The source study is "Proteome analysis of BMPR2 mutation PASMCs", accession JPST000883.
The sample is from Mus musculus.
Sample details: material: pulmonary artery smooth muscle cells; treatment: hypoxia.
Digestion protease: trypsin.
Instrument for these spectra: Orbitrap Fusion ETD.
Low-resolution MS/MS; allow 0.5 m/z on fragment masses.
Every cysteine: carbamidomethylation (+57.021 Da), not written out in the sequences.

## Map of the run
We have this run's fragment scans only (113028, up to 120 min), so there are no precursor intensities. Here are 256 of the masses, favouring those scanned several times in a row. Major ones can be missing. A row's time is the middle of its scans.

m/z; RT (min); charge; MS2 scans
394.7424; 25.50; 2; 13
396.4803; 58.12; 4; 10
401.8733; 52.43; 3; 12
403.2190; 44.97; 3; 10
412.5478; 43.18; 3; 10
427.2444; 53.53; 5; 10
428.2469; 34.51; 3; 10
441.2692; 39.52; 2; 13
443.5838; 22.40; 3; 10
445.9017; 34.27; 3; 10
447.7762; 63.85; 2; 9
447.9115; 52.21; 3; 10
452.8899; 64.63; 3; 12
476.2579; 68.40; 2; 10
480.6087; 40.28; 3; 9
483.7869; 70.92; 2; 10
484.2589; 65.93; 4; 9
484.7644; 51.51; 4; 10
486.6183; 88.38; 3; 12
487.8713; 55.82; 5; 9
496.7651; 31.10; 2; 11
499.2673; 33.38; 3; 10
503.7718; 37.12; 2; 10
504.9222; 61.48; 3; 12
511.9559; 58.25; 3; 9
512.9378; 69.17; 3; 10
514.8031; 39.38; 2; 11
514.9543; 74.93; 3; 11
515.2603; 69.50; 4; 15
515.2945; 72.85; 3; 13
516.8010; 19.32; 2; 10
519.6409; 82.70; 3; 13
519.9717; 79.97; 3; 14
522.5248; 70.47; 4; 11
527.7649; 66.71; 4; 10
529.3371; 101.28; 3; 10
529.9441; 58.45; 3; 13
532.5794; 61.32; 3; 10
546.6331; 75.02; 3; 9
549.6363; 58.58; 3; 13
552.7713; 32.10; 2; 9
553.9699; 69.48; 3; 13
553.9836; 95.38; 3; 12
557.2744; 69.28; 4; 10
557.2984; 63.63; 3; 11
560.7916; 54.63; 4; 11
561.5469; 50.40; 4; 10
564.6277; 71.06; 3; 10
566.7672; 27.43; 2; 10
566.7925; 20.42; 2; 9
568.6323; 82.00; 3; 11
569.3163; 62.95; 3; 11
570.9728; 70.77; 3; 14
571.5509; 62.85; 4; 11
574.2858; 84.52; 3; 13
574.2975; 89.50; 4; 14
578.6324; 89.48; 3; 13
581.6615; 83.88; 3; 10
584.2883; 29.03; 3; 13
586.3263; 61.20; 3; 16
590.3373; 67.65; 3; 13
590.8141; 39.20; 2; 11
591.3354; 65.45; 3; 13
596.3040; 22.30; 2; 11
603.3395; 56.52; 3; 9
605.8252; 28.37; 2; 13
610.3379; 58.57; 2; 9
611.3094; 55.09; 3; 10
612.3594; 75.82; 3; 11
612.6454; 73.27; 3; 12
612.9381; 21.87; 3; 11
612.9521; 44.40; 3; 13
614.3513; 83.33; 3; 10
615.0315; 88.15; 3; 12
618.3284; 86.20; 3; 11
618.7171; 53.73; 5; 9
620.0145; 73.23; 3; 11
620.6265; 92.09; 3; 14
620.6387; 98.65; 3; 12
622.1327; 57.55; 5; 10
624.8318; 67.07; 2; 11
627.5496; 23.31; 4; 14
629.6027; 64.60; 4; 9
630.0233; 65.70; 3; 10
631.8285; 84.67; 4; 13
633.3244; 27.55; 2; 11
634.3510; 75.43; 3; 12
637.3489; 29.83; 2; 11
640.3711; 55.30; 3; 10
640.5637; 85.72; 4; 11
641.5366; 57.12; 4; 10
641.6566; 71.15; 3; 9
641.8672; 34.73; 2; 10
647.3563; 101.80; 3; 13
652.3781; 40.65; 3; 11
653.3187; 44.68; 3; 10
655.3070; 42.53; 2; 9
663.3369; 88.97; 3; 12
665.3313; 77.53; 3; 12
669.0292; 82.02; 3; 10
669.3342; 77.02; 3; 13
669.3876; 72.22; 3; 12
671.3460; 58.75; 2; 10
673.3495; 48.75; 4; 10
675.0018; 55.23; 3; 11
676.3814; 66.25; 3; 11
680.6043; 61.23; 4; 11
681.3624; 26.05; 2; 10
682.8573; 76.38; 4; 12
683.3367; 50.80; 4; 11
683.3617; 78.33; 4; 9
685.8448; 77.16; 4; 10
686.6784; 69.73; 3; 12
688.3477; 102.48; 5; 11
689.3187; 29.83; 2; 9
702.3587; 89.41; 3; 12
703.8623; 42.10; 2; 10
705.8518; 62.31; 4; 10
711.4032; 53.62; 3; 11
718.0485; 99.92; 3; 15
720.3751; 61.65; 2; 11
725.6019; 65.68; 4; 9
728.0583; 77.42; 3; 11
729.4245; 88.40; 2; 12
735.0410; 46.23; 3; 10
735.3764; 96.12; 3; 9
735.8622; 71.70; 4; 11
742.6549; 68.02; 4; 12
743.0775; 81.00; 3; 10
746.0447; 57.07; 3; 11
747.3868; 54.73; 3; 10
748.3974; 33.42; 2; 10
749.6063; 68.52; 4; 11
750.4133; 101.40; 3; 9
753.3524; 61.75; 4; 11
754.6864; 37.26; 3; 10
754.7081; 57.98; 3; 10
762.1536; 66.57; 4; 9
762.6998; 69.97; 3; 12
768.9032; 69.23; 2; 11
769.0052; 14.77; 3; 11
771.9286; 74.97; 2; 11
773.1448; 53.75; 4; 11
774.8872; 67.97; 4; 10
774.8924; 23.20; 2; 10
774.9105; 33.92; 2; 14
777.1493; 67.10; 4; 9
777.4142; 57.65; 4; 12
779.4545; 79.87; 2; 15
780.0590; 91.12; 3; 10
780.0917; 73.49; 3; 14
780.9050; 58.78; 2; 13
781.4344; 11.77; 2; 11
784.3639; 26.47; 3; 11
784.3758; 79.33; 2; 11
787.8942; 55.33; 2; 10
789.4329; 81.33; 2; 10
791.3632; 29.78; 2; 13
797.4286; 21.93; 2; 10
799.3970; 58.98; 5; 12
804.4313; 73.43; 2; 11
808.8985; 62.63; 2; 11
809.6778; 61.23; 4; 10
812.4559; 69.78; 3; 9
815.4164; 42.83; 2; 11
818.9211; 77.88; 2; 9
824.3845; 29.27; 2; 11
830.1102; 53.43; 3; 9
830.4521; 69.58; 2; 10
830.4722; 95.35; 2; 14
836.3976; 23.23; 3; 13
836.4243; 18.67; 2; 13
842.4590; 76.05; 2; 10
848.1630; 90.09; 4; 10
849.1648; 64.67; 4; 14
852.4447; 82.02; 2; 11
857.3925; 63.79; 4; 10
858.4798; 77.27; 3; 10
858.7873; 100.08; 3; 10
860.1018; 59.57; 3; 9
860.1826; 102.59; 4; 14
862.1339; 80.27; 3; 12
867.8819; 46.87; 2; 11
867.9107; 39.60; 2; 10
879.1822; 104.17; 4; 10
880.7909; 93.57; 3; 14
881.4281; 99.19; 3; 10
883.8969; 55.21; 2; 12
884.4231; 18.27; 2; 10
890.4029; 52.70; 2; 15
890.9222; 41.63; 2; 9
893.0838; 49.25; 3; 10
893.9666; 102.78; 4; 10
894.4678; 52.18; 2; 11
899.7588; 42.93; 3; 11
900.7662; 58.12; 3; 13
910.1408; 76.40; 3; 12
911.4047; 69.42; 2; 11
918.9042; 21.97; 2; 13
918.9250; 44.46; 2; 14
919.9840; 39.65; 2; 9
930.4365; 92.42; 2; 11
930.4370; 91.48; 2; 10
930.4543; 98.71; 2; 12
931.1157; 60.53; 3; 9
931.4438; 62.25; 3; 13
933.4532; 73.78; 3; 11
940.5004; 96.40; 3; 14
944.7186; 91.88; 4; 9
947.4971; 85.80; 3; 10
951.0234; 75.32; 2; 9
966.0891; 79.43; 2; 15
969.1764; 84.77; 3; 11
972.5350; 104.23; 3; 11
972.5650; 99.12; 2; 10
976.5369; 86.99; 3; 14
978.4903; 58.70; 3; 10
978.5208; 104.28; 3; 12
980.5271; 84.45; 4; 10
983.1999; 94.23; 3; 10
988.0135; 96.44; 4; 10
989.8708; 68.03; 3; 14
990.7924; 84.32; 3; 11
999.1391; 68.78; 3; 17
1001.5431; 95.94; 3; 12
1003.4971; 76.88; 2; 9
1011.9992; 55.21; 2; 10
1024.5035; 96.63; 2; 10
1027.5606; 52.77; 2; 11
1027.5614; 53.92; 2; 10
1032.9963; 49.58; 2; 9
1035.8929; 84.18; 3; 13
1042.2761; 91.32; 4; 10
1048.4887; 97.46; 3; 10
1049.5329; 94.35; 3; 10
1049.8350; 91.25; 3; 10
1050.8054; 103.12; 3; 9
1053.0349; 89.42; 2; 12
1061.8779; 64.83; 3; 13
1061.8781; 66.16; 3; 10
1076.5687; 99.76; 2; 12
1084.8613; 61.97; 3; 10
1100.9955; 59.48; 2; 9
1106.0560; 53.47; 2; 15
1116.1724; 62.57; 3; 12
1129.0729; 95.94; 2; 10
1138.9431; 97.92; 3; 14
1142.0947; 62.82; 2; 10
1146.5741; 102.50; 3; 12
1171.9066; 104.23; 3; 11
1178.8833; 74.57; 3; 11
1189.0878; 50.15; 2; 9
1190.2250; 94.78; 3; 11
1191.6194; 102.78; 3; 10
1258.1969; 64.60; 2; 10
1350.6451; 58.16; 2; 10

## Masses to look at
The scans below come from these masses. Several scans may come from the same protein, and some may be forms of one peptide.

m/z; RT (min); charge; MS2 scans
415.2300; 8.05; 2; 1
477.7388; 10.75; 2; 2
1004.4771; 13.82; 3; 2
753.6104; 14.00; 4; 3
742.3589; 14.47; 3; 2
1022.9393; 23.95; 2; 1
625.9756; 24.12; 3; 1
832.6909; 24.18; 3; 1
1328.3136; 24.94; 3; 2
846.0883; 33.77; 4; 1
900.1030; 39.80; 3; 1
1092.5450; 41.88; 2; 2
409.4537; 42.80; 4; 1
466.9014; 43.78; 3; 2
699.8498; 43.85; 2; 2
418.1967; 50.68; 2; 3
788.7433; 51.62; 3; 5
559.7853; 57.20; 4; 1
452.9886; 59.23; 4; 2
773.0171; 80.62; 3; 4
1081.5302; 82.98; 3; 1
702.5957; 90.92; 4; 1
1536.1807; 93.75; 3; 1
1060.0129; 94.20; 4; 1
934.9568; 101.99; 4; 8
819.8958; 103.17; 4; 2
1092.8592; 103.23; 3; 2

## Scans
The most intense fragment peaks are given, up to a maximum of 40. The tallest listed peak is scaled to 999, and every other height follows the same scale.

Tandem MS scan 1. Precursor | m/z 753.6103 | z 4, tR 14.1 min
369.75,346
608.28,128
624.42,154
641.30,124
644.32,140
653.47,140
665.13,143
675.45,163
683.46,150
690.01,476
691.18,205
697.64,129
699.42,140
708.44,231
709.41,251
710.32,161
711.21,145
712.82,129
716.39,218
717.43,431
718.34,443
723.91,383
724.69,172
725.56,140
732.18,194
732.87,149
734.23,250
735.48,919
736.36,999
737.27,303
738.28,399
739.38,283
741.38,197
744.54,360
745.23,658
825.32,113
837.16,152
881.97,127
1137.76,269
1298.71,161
Peptide call: GSQGAIPPPDKAQHNDSEQTQSPPQPGSR 90%
Source protein: Gremlin-1 (Grem1, O70326)
Assignments:
369.75 y7++
624.42 b13++ or y6-NH3
641.30 y6
653.47 b19+++
708.44 b8
736.36 y20+++
738.28 y7
825.32 y8
1137.76 b22++
1298.71 b25++

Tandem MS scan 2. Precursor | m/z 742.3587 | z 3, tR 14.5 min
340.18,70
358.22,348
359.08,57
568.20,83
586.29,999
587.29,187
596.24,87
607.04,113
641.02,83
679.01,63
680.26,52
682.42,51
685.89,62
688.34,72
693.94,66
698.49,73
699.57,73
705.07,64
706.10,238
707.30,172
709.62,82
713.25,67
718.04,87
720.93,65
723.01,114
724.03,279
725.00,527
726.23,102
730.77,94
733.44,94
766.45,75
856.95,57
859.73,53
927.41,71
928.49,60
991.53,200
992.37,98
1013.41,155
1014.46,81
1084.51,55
Peptide call: HIRKEEGSFQSCSFCKPK 90%
Source protein: Gremlin-1 (Grem1, O70326)
Assignments:
340.18 y5++
607.04 b10++
688.34 y11++
730.77 b12++
766.45 y6
927.41 b15++
991.53 b16++
1013.41 y8
1014.46 y8 isotope
1084.51 b9

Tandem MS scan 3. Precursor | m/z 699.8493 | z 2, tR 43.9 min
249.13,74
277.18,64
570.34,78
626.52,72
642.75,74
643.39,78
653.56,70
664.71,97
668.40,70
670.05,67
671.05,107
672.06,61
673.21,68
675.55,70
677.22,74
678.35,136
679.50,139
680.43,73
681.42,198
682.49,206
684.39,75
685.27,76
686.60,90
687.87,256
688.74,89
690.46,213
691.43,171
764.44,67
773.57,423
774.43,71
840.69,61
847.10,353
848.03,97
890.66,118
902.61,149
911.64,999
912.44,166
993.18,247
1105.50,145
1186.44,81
Peptide call: KQEQESFLDFK 90%
Source protein: Cell cycle progression protein 1 (Ccpg1, Q640L3)
Assignments:
277.18 y2-NH3
643.39 b5
1105.50 b9

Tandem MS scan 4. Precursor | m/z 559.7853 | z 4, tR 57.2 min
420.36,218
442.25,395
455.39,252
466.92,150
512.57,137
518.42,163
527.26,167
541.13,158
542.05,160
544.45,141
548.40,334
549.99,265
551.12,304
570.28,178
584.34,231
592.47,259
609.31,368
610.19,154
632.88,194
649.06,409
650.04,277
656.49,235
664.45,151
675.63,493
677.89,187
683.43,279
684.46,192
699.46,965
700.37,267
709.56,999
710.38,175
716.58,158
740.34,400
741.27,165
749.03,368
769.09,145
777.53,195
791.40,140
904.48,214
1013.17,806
Peptide call: KFTTMMVTLNCPELQPPTK 99%
Source protein: Gremlin-1 (Grem1, O70326)
Assignments:
420.36 b7++
442.25 y4
455.39 y8++
518.42 b9-H2O++
527.26 b9++
570.28 y5
584.34 b10++
592.47 y10++
609.31 b5
610.19 b5 isotope
649.06 y11++
664.45 b11++
683.43 y6
699.46 y12++
740.34 b6
741.27 b6 isotope
749.03 y13++
777.53 b13++

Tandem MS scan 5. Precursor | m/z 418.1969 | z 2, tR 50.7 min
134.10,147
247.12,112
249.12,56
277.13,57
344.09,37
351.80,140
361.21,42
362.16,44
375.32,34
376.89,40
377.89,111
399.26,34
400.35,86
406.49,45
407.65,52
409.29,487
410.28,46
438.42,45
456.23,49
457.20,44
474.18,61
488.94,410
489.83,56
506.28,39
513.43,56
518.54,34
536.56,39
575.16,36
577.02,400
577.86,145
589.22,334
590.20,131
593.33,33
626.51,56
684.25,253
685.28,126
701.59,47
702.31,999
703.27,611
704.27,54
Peptide call: CISIDLD 45%; alternatively CLSLDLD 45%
I/L variants: identical fragment masses.
Source protein: Gremlin-1 (Grem1, O70326) (or a close relative)
Assignments (best match):
134.10 y1
247.12 y2
361.21 b3
362.16 y3
409.29 prec-H2O++
456.23 b4-H2O
474.18 b4
589.22 b5
590.20 b5 isotope
684.25 b6-H2O
685.28 b6-H2O isotope
702.31 b6

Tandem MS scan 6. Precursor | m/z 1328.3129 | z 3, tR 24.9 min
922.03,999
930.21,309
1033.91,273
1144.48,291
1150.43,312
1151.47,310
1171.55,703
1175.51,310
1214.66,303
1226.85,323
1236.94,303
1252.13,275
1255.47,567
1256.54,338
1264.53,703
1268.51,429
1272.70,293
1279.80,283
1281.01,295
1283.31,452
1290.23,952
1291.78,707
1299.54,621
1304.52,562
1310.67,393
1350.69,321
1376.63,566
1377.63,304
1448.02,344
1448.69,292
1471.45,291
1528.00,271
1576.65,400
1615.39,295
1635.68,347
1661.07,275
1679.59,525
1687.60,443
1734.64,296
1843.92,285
Peptide call: GYGYGQGAGTLSTDKGESLGIKHEEAPGHRPTTNPNASK 90%
Source protein: Cysteine and glycine-rich protein 1 (Csrp1, P97315)
Assignments:
922.03 b19++
1033.91 y19-H2O++ or y19-NH3++
1171.55 y22++
1264.53 y24++
1268.51 b25++
1279.80 b38+++ or y12
1304.52 b26++
1376.63 y13
1377.63 y13 isotope
1528.00 b30++ or y29-NH3++
1576.65 y15
1615.39 y31++
1679.59 y33++
1734.64 b34++ or y34-H2O++

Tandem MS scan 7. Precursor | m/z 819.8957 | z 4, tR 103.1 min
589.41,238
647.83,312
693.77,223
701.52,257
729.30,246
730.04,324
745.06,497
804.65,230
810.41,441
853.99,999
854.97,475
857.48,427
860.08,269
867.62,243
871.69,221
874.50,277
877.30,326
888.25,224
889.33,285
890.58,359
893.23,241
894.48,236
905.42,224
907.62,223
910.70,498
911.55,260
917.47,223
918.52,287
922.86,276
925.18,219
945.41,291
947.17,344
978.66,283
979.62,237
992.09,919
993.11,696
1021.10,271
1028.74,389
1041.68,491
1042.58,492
Peptide call: QINLELYASYVYLSMSCYFDRDDVALK 90%
Source protein: Ferritin heavy chain (Fth1, P09528)
Assignments:
701.52 y11++
745.06 y12++
810.41 y13++
853.99 y14++
874.50 b7
910.70 y15++
945.41 b8
992.09 y16++
1041.68 y17++

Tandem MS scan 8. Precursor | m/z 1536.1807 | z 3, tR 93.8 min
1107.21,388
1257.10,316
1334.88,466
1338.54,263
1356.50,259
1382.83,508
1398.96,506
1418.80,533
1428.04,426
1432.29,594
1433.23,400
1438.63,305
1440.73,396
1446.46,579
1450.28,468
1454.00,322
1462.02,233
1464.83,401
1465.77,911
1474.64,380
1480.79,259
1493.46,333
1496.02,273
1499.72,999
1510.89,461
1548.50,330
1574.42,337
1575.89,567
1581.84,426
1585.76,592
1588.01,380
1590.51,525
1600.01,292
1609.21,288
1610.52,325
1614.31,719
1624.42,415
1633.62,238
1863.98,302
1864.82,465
Peptide call: none found

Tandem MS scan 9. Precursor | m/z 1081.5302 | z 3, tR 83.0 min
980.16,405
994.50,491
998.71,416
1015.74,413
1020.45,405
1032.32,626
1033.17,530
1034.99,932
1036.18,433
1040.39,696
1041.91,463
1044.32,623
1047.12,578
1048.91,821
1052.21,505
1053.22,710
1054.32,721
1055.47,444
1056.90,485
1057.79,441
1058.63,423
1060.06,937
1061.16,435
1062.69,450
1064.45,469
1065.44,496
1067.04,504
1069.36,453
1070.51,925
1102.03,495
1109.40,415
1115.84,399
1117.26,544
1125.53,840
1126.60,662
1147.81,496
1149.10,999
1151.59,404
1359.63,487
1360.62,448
Peptide call: YSGKDGNNTQLSKTEFLSFMNTELAAFTK 60%; alternatively something unlisted 40%
Source protein: Protein S100-A11 (S100a11, P50543), if the peptide is right
Assignments:
994.50 y9
1065.44 b10
1125.53 y10
1126.60 y10 isotope
1359.63 y12
1360.62 y12 isotope

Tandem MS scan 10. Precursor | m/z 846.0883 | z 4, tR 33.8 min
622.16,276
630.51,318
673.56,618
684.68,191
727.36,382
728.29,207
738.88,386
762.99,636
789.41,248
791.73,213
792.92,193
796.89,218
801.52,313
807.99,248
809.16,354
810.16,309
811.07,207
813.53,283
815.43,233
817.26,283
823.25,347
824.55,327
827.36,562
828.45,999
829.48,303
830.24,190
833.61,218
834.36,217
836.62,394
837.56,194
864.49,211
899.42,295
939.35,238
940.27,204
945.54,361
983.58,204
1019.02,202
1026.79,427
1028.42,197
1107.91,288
Peptide call: CTACEPGYTGQYCEQCAPGYEGDPNVQGGR 60%; alternatively something unlisted 40%
Source protein: Basement membrane-specific heparan sulfate proteoglycan core protein (Hspg2, Q05793), if the peptide is right
Assignments:
622.16 b5
630.51 y6
727.36 y7
728.29 y7 isotope
899.42 y9
939.35 b8
983.58 b16++
1019.02 b17++
1028.42 y10

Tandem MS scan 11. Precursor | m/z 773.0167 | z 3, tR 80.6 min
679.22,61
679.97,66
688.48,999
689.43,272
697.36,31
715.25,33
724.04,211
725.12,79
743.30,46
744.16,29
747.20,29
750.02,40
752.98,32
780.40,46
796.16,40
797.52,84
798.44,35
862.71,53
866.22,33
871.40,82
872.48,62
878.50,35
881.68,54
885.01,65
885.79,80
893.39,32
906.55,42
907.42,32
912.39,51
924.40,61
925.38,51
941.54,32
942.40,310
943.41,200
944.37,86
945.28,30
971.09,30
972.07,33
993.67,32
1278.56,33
Peptide call: FMVQSMFAPPDTSDMEAVWK 90%
Source protein: Vesicle-associated membrane protein-associated protein B (Vapb, Q9QY76)
Assignments:
688.48 y12++
724.04 y13++
797.52 y14++
871.40 b7
878.50 y7
906.55 y16++
924.40 b8-H2O
942.40 b8
1278.56 y11

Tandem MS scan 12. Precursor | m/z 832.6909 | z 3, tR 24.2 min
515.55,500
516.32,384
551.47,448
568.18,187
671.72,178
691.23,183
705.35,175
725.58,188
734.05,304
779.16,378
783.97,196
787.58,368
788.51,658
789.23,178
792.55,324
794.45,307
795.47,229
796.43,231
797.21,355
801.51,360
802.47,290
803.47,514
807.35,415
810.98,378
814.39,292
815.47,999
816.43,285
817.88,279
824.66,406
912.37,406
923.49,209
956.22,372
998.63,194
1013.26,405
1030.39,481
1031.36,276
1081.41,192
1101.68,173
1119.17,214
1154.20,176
Peptide call: TAYSYSSYSQQEAPNQNQNCR 90%
Source protein: Cell cycle progression protein 1 (Ccpg1, Q640L3)
Assignments:
551.47 y9++
568.18 b5-H2O
691.23 y5
734.05 b13++
787.58 y13++
912.37 y15++
923.49 b8
956.22 y16++
1030.39 y8
1031.36 y8 isotope
1081.41 b19++ or y18++
1101.68 y9

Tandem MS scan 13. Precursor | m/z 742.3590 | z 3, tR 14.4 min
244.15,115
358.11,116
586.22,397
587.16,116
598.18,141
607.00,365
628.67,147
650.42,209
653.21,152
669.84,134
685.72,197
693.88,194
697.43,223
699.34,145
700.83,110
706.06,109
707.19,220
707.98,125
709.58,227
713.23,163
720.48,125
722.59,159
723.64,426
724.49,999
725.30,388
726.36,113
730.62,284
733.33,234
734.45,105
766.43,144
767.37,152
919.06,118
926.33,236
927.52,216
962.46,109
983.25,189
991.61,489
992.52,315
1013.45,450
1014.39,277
The same precursor as scan 2 and at about the same time. The peaks in common include that scan's b10++, b12++, b16++, y6 and y8.
Peptide call: HIRKEEGSFQSCSFCKPK 90%
Source protein: Gremlin-1 (Grem1, O70326)
Assignments:
244.15 y2
607.00 b10++
650.42 b11++
693.88 b17+++
730.62 b12++
766.43 y6
926.33 y7
991.61 b16++
1013.45 y8
1014.39 y8 isotope

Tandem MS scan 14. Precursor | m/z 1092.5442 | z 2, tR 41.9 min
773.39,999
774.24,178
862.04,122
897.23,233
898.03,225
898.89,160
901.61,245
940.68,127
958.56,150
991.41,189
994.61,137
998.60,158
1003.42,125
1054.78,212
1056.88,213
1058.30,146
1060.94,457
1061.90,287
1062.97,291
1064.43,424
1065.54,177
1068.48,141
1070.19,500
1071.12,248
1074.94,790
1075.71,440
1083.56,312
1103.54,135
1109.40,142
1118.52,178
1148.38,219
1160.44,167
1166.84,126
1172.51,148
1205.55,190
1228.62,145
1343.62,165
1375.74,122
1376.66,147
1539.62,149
Peptide call: MASTPASYGNTTTKPMGLLSR 90%
Source protein: Sec1 family domain-containing protein 1 (Scfd1, Q8BRF7)
Assignments:
773.39 y7
774.24 y7 isotope
901.61 y8
991.41 y19++
1064.43 b11-NH3
1065.54 b11-NH3 isotope
1083.56 prec-H2O++
1103.54 y10
1375.74 y13

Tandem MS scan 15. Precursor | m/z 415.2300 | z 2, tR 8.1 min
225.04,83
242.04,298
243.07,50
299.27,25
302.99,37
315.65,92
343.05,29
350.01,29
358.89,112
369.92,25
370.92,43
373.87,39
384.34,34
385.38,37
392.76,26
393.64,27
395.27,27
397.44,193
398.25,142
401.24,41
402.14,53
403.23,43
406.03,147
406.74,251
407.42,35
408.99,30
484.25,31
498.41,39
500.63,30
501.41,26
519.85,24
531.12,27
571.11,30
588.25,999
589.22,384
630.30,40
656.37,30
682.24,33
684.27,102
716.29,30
Peptide call: LQGEVQR 85%; alternatively something unlisted 15%
Source protein: Vesicle-associated membrane protein-associated protein B (Vapb, Q9QY76)
Assignments:
225.04 b2-NH3
242.04 b2
299.27 b3
302.99 y2
358.89 y6++
402.14 y3
406.03 prec-H2O++
531.12 y4
588.25 y5
589.22 y5 isotope
716.29 y6

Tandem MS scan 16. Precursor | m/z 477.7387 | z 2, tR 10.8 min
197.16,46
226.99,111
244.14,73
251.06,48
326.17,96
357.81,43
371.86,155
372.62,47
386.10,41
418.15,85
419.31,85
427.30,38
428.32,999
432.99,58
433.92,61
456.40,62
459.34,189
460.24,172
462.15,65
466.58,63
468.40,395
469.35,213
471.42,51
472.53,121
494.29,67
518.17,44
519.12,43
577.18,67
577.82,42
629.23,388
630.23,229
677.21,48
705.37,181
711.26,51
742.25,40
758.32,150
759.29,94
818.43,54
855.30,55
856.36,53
Peptide call: VPEPCQPK 98%
Source protein: Cornifin-A (Sprr1a, Q62266)
Assignments:
197.16 b2
244.14 y2
326.17 b3
419.31 y7-H2O++
428.32 y7++
468.40 prec-H2O++
629.23 y5
711.26 b6
758.32 y6
759.29 y6 isotope
855.30 y7

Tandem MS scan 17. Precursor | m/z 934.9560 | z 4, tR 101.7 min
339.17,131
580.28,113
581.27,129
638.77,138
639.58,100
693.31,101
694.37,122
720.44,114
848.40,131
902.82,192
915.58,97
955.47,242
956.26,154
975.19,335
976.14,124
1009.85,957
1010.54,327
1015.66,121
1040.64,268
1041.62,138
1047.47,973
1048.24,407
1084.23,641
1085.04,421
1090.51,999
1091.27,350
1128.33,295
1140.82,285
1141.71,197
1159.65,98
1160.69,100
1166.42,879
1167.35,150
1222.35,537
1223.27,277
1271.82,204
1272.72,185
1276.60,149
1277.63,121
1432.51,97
Relative to scan 7, this peptide measures about 460.24 Da heavier. Shifted by that mass, divided by the ion's charge: that scan's y12++ to 975.19 (y16++ here), y13++ to 1040.64 (y17++ here), y14++ to 1084.23 (y18++ here), y15++ to 1140.82 (y19++ here), y16++ to 1222.35 (y20++ here).
Peptide call: QINLELYASYVYLSMSCYFDRDDVALKNFAK 90%
Source protein: Ferritin heavy chain (Fth1, P09528)
Assignments:
339.17 b3-NH3
580.28 b5-H2O
581.27 b5-NH3
693.31 b6-H2O
694.37 b6-NH3 or y17+++
720.44 y6
848.40 y21+++
902.82 y22+++
955.47 y24+++
975.19 y16++
1009.85 y25+++ or b17-H2O++
1040.64 y17++
1047.47 y26+++
1084.23 y18++
1090.51 y27+++
1128.33 y28+++
1140.82 y19++
1222.35 y20++
1271.82 y21++
1276.60 y11 or b11-H2O
1432.51 y24++

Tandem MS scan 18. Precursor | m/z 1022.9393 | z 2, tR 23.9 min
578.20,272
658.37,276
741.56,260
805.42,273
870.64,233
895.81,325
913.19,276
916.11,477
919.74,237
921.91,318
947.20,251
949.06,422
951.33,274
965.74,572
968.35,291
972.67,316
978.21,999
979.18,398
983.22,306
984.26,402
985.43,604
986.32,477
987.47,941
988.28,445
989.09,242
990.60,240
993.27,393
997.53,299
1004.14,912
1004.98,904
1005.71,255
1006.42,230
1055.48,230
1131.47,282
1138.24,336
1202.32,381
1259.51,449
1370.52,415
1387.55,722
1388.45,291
Peptide call: DVKEADQGAYTCEAMNSR 90%
Source protein: Basement membrane-specific heparan sulfate proteoglycan core protein (Hspg2, Q05793)
Assignments:
578.20 y5
658.37 b6
916.11 y16++
951.33 y8-NH3
965.74 y17++
968.35 y8
1131.47 y9
1202.32 y10
1259.51 y11
1387.55 y12
1388.45 y12 isotope

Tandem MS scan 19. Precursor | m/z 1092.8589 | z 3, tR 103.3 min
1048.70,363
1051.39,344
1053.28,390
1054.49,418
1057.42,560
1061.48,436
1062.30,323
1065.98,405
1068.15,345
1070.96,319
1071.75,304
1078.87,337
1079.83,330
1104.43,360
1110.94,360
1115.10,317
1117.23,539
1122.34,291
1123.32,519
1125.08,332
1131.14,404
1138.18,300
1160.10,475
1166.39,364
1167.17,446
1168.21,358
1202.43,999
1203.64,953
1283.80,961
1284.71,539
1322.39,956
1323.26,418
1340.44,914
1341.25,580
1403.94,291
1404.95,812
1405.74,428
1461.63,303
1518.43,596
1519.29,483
Peptide call: QINLELYASYVYLSMSCYFDRDDVALK 90%
Source protein: Ferritin heavy chain (Fth1, P09528)
Assignments:
1123.32 y18++
1202.43 y20++
1283.80 y21++
1340.44 y22++
1404.95 y23++
1518.43 y25++

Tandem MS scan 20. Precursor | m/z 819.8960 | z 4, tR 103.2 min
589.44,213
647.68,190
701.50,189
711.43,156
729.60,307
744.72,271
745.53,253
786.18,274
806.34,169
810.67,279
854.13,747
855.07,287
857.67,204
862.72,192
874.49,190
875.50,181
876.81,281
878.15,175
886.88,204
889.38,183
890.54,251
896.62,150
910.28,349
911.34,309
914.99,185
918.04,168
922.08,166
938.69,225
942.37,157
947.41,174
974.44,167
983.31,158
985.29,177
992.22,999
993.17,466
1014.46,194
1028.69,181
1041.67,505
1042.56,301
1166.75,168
The same precursor as scan 7 and at about the same time. The peaks in common include scan 7's b7, y11++, y13++, y14++, y15++, y16++ and y17++.
Peptide call: QINLELYASYVYLSMSCYFDRDDVALK 90%
Source protein: Ferritin heavy chain (Fth1, P09528)
Assignments:
701.50 y11++
711.43 b6
729.60 b12++
786.18 b13++
810.67 y13++
854.13 y14++
874.49 b7
910.28 y15++
938.69 b16++
992.22 y16++
1014.46 b9-H2O
1041.67 y17++
1166.75 y19++

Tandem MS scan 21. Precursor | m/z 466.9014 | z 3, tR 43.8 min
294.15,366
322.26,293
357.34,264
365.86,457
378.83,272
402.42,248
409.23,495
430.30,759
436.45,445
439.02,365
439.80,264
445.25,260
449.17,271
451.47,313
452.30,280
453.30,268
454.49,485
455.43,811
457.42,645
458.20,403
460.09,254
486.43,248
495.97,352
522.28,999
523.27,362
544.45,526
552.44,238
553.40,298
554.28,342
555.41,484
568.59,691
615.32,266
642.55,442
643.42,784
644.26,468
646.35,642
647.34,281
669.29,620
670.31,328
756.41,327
Peptide call: KQEQESFLDFK 99%
Source protein: Cell cycle progression protein 1 (Ccpg1, Q640L3)
Assignments:
294.15 y2
322.26 b5++
365.86 b6++
378.83 y6++
409.23 y3
495.97 b8++
522.28 y4
523.27 y4 isotope
553.40 b9++
669.29 y5
670.31 y5 isotope
756.41 y6

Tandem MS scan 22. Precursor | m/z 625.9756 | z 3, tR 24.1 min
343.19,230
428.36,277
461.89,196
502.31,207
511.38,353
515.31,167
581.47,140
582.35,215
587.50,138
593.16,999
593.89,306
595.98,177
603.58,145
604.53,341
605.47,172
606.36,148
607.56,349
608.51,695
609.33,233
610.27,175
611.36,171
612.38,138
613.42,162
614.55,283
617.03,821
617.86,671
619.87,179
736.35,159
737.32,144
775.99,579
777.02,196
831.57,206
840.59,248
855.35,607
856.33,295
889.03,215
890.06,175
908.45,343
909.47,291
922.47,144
Peptide call: VPEPCNPKVPEPCQPK 90%
Source protein: Cornifin-A (Sprr1a, Q62266)
Assignments:
428.36 y7++
461.89 b8++
511.38 b9++
515.31 y4-NH3
593.16 y15+++
775.99 y13++
840.59 y14++
855.35 y7
856.33 y7 isotope
889.03 y15++
922.47 b8

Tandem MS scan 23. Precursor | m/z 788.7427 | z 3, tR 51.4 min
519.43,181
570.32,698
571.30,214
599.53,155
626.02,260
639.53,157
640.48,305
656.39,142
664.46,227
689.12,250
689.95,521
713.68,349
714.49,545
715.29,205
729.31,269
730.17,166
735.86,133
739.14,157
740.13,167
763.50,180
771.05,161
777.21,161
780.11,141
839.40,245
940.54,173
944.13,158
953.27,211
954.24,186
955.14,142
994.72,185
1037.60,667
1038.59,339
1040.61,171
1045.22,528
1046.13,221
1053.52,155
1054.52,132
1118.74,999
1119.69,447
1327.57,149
Compared with scan 4, the neutral mass is about 128.09 Da heavier. Recurring here: scan 4's b11++. Shifted by that mass, divided by the ion's charge: scan 4's y4 to 570.32 (y5 here), y8++ to 519.43 (y9++ here), y10++ to 656.39 (y11++ here), y12++ to 763.50 (y13++ here).
Peptide call: KFTTMMVTLNCPELQPPTKK 99%
Source protein: Gremlin-1 (Grem1, O70326)
Assignments:
519.43 y9++
570.32 y5
571.30 y5 isotope
599.53 y10++
656.39 y11++
664.46 b11++
763.50 y13++
839.40 b7
940.54 y8
944.13 y16++
994.72 y17++
1037.60 y9
1038.59 y9 isotope
1045.22 y18++
1053.52 b9
1054.52 b9 isotope
1118.74 y19++
1327.57 b11

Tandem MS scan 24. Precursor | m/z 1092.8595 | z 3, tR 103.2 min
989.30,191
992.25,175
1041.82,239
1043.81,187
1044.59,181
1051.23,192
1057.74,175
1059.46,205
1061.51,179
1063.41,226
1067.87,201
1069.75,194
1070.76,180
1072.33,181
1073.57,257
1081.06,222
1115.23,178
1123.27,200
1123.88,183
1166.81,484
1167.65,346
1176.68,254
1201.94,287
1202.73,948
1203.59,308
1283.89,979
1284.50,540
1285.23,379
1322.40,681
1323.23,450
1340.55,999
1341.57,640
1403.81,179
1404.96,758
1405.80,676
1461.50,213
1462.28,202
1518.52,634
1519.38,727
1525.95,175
Same neutral mass as scan 20, in a different charge state and at about the same time. Recurring here: that scan's y16++, y17++ and y19++.
Peptide call: QINLELYASYVYLSMSCYFDRDDVALK 90%
Source protein: Ferritin heavy chain (Fth1, P09528)
Assignments:
992.25 y16++
1041.82 y17++
1061.51 y9-NH3
1123.27 y18++
1166.81 y19++
1201.94 y20++
1283.89 y21++
1340.55 y22++
1404.96 y23++
1461.50 y24++
1518.52 y25++

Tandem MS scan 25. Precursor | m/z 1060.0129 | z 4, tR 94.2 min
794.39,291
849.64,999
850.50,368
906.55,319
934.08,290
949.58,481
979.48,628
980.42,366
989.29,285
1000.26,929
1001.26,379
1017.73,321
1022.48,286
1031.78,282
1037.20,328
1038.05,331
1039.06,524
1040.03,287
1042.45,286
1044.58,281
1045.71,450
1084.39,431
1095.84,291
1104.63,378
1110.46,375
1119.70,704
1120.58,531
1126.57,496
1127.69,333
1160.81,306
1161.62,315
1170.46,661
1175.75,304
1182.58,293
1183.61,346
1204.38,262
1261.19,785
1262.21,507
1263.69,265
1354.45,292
Peptide call: TLMMFVTVSGNPTEKETEEITSLWQGSLFNANYDVQR picked at isotope +1 50%; alternatively TLMMFVTVSGN(+0.98)PTEKETEEITSLWQGSLFNANYDVQR 5%; alternatively something unlisted 45%
The extra dalton could be deamidation or an isotope peak.
Source protein: LRP chaperone MESD (Mesd, Q9ERE7), if the peptide is right
Assignments (best match):
794.39 y6
934.08 b17++
979.48 y8
980.42 y8 isotope
1119.70 b20++
1126.57 y9
1127.69 y9 isotope
1170.46 b21++
1354.45 b24-H2O++

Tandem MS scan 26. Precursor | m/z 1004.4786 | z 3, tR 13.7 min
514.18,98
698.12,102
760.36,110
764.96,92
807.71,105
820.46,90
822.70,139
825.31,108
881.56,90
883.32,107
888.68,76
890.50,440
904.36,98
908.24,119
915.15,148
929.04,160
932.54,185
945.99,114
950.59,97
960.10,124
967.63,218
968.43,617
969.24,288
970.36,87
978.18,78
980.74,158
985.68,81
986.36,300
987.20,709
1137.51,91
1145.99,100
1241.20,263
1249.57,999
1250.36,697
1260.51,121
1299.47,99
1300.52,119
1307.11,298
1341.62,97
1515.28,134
Peptide call: GSQGAIPPPDKAQHNDSEQTQSPPQPGSR 90%
Source protein: Gremlin-1 (Grem1, O70326)
Assignments:
514.18 b6
698.12 y19+++
807.71 b16++
825.31 y8
883.32 y16++
888.68 y25-H2O+++
985.68 y28+++
1137.51 b22++
1249.57 y23++
1341.62 y25++

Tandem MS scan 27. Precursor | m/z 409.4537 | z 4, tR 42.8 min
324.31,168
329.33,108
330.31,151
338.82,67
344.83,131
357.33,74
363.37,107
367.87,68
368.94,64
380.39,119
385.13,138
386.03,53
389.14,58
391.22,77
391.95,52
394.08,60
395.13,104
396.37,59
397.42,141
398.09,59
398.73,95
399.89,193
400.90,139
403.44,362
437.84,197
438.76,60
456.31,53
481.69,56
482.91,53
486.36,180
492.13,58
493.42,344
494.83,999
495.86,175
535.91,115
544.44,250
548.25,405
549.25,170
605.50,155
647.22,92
Peptide call: LGDVYVNDAFGTAHR 90%
Source protein: Phosphoglycerate kinase 1 (Pgk1, P09411) (or a close relative)
Assignments:
330.31 y9+++
344.83 y6++
363.37 y10+++
380.39 y7++
385.13 b4
437.84 y8++
494.83 y9++
544.44 y10++
548.25 b5
549.25 b5 isotope
647.22 b6

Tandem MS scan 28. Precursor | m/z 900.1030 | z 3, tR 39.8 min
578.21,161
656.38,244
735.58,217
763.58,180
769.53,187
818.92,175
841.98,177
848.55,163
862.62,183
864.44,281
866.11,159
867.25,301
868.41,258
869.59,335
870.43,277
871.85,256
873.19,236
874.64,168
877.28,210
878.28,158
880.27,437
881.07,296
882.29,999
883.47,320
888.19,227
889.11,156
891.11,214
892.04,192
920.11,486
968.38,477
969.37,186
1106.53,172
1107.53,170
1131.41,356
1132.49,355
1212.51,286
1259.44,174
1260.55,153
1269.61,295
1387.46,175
Against scan 18, this peptide measures about 653.42 Da heavier. Recurring here: that scan's y5, y8, y9, y11 and y12.
Peptide call: GTLIIRDVKEADQGAYTCEAMNSR 90%
Source protein: Basement membrane-specific heparan sulfate proteoglycan core protein (Hspg2, Q05793)
Assignments:
578.21 y5
656.38 b12++
769.53 b7
866.11 b16++
867.25 y7
968.38 y8
969.37 y8 isotope
1131.41 y9
1259.44 y11
1260.55 y11 isotope
1387.46 y12

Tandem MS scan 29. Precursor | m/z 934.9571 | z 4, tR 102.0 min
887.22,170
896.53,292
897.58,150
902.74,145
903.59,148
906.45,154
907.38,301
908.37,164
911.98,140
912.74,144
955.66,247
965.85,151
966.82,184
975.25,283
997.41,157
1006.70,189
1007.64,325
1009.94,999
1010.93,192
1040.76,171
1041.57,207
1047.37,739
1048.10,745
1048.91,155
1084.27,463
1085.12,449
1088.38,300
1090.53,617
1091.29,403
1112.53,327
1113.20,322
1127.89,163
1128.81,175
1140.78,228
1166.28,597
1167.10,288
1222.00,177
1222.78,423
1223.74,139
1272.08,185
Same precursor as scan 17 and at about the same time. The peaks in common include scan 17's y16++, y17++, y18++, y19++, y26+++ and y27+++.
Peptide call: QINLELYASYVYLSMSCYFDRDDVALKNFAK 90%
Source protein: Ferritin heavy chain (Fth1, P09528)
Assignments:
975.25 y16++
1040.76 y17++
1047.37 y26+++
1084.27 y18++
1090.53 y27+++
1140.78 y19++
1166.28 y29+++
1222.00 y20++ or b20-H2O++

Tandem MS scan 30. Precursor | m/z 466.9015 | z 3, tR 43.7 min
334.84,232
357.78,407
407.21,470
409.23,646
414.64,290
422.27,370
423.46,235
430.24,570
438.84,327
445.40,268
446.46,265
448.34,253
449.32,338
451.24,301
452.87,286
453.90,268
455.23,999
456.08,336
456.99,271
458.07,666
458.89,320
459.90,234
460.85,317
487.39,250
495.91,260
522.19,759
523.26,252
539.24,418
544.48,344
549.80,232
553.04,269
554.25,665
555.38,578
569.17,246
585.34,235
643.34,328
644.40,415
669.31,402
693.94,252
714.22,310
The same precursor as scan 21 and at about the same time. Recurring here: scan 21's b8++, y3, y4 and y5.
Peptide call: KQEQESFLDFK 95%
Source protein: Cell cycle progression protein 1 (Ccpg1, Q640L3)
Assignments:
409.23 y3
495.91 b8++
522.19 y4
523.26 y4 isotope
643.34 b5
669.31 y5

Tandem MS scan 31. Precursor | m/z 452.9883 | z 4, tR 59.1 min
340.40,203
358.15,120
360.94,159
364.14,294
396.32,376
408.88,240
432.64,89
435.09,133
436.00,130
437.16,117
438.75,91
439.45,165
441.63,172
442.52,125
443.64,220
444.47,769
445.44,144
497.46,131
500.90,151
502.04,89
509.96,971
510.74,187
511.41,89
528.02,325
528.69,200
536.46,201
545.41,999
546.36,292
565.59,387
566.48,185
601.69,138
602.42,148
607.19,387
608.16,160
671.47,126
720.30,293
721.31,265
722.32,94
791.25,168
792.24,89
Peptide call: FSNEEIAMATVTALRR 90%
Source protein: Fructose-bisphosphate aldolase A (Aldoa, P05064)
Assignments:
408.88 y7++
444.47 y8++ or y3
509.96 y9++
545.41 y10++
607.19 b5
608.16 b5 isotope
720.30 b6
791.25 b7
792.24 b7 isotope

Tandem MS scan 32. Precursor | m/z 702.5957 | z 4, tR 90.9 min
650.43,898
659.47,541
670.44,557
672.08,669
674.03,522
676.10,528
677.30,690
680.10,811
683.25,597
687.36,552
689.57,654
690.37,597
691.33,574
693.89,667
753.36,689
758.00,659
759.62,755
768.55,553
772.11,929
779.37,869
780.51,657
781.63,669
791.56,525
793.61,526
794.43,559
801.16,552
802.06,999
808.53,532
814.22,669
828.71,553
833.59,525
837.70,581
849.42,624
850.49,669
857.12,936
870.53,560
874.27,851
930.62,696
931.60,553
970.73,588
Peptide call: DGNNTQLSKTEFLSFMNTELAAFTK 60%; alternatively something unlisted 40%
Source protein: Protein S100-A11 (S100a11, P50543), if the peptide is right
Assignments:
650.43 y6
768.55 b14++
779.37 y7

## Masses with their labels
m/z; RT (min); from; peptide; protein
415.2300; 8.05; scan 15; LQGEVQR; Vapb
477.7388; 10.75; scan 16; VPEPCQPK; Sprr1a
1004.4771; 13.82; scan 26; GSQGAIPPPDKAQHNDSEQTQSPPQPGSR; Grem1
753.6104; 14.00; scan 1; GSQGAIPPPDKAQHNDSEQTQSPPQPGSR; Grem1
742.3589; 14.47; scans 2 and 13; HIRKEEGSFQSCSFCKPK; Grem1
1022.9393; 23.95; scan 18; DVKEADQGAYTCEAMNSR; Hspg2
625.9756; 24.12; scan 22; VPEPCNPKVPEPCQPK; Sprr1a
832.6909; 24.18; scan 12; TAYSYSSYSQQEAPNQNQNCR; Ccpg1
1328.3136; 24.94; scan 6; GYGYGQGAGTLSTDKGESLGIKHEEAPGHRPTTNPNASK; Csrp1
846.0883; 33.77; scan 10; CTACEPGYTGQYCEQCAPGYEGDPNVQGGR (uncertain); Hspg2, if the peptide is right
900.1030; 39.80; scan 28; GTLIIRDVKEADQGAYTCEAMNSR; Hspg2
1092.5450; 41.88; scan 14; MASTPASYGNTTTKPMGLLSR; Scfd1
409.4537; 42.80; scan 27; LGDVYVNDAFGTAHR; Pgk1 (or a close relative)
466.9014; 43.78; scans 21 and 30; KQEQESFLDFK; Ccpg1
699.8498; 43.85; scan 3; KQEQESFLDFK; Ccpg1
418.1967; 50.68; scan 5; CISIDLD (I or L uncertain); Grem1 (or a close relative)
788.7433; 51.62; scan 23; KFTTMMVTLNCPELQPPTKK; Grem1
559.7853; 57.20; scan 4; KFTTMMVTLNCPELQPPTK; Grem1
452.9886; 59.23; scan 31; FSNEEIAMATVTALRR; Aldoa
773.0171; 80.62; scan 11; FMVQSMFAPPDTSDMEAVWK; Vapb
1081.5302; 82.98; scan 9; YSGKDGNNTQLSKTEFLSFMNTELAAFTK (uncertain); S100a11, if the peptide is right
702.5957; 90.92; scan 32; DGNNTQLSKTEFLSFMNTELAAFTK (uncertain); S100a11, if the peptide is right
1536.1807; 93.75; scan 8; unassigned; -
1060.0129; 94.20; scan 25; TLMMFVTVSGNPTEKETEEITSLWQGSLFNANYDVQR picked at isotope +1 (uncertain); Mesd, if the peptide is right
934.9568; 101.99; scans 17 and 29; QINLELYASYVYLSMSCYFDRDDVALKNFAK; Fth1
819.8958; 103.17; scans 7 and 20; QINLELYASYVYLSMSCYFDRDDVALK; Fth1
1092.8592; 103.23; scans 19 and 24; QINLELYASYVYLSMSCYFDRDDVALK; Fth1

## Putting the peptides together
- Scans 1, 2, 4, 5, 13, 23 and 26: 5 peptides of Gremlin-1 (Grem1, O70326). These scans cover residues 28-56, 130-167 and 178-184 of its 184 residues. 1 of the peptides could also come from a close relative.
- Scans 3, 12, 21 and 30: 2 peptides of Cell cycle progression protein 1 (Ccpg1, Q640L3). These scans cover residues 265-275 and 564-584 of its 753 residues.
- Scans 7, 17, 19, 20, 24 and 29: 2 peptides of Ferritin heavy chain (Fth1, P09528). These scans cover residues 24-54 of its 182 residues.
- Scans 11 and 15: 2 peptides of Vesicle-associated membrane protein-associated protein B (Vapb, Q9QY76). These scans cover residues 88-107 and 176-182 of its 243 residues.
- Scans 16 and 22: 2 peptides of Cornifin-A (Sprr1a, Q62266). These scans cover residues 76-83 and 92-107 of its 144 residues.
- Scans 18 and 28: 2 peptides of Basement membrane-specific heparan sulfate proteoglycan core protein (Hspg2, Q05793). These scans cover residues 462-485 of its 3707 residues. Scan 10 may belong here too.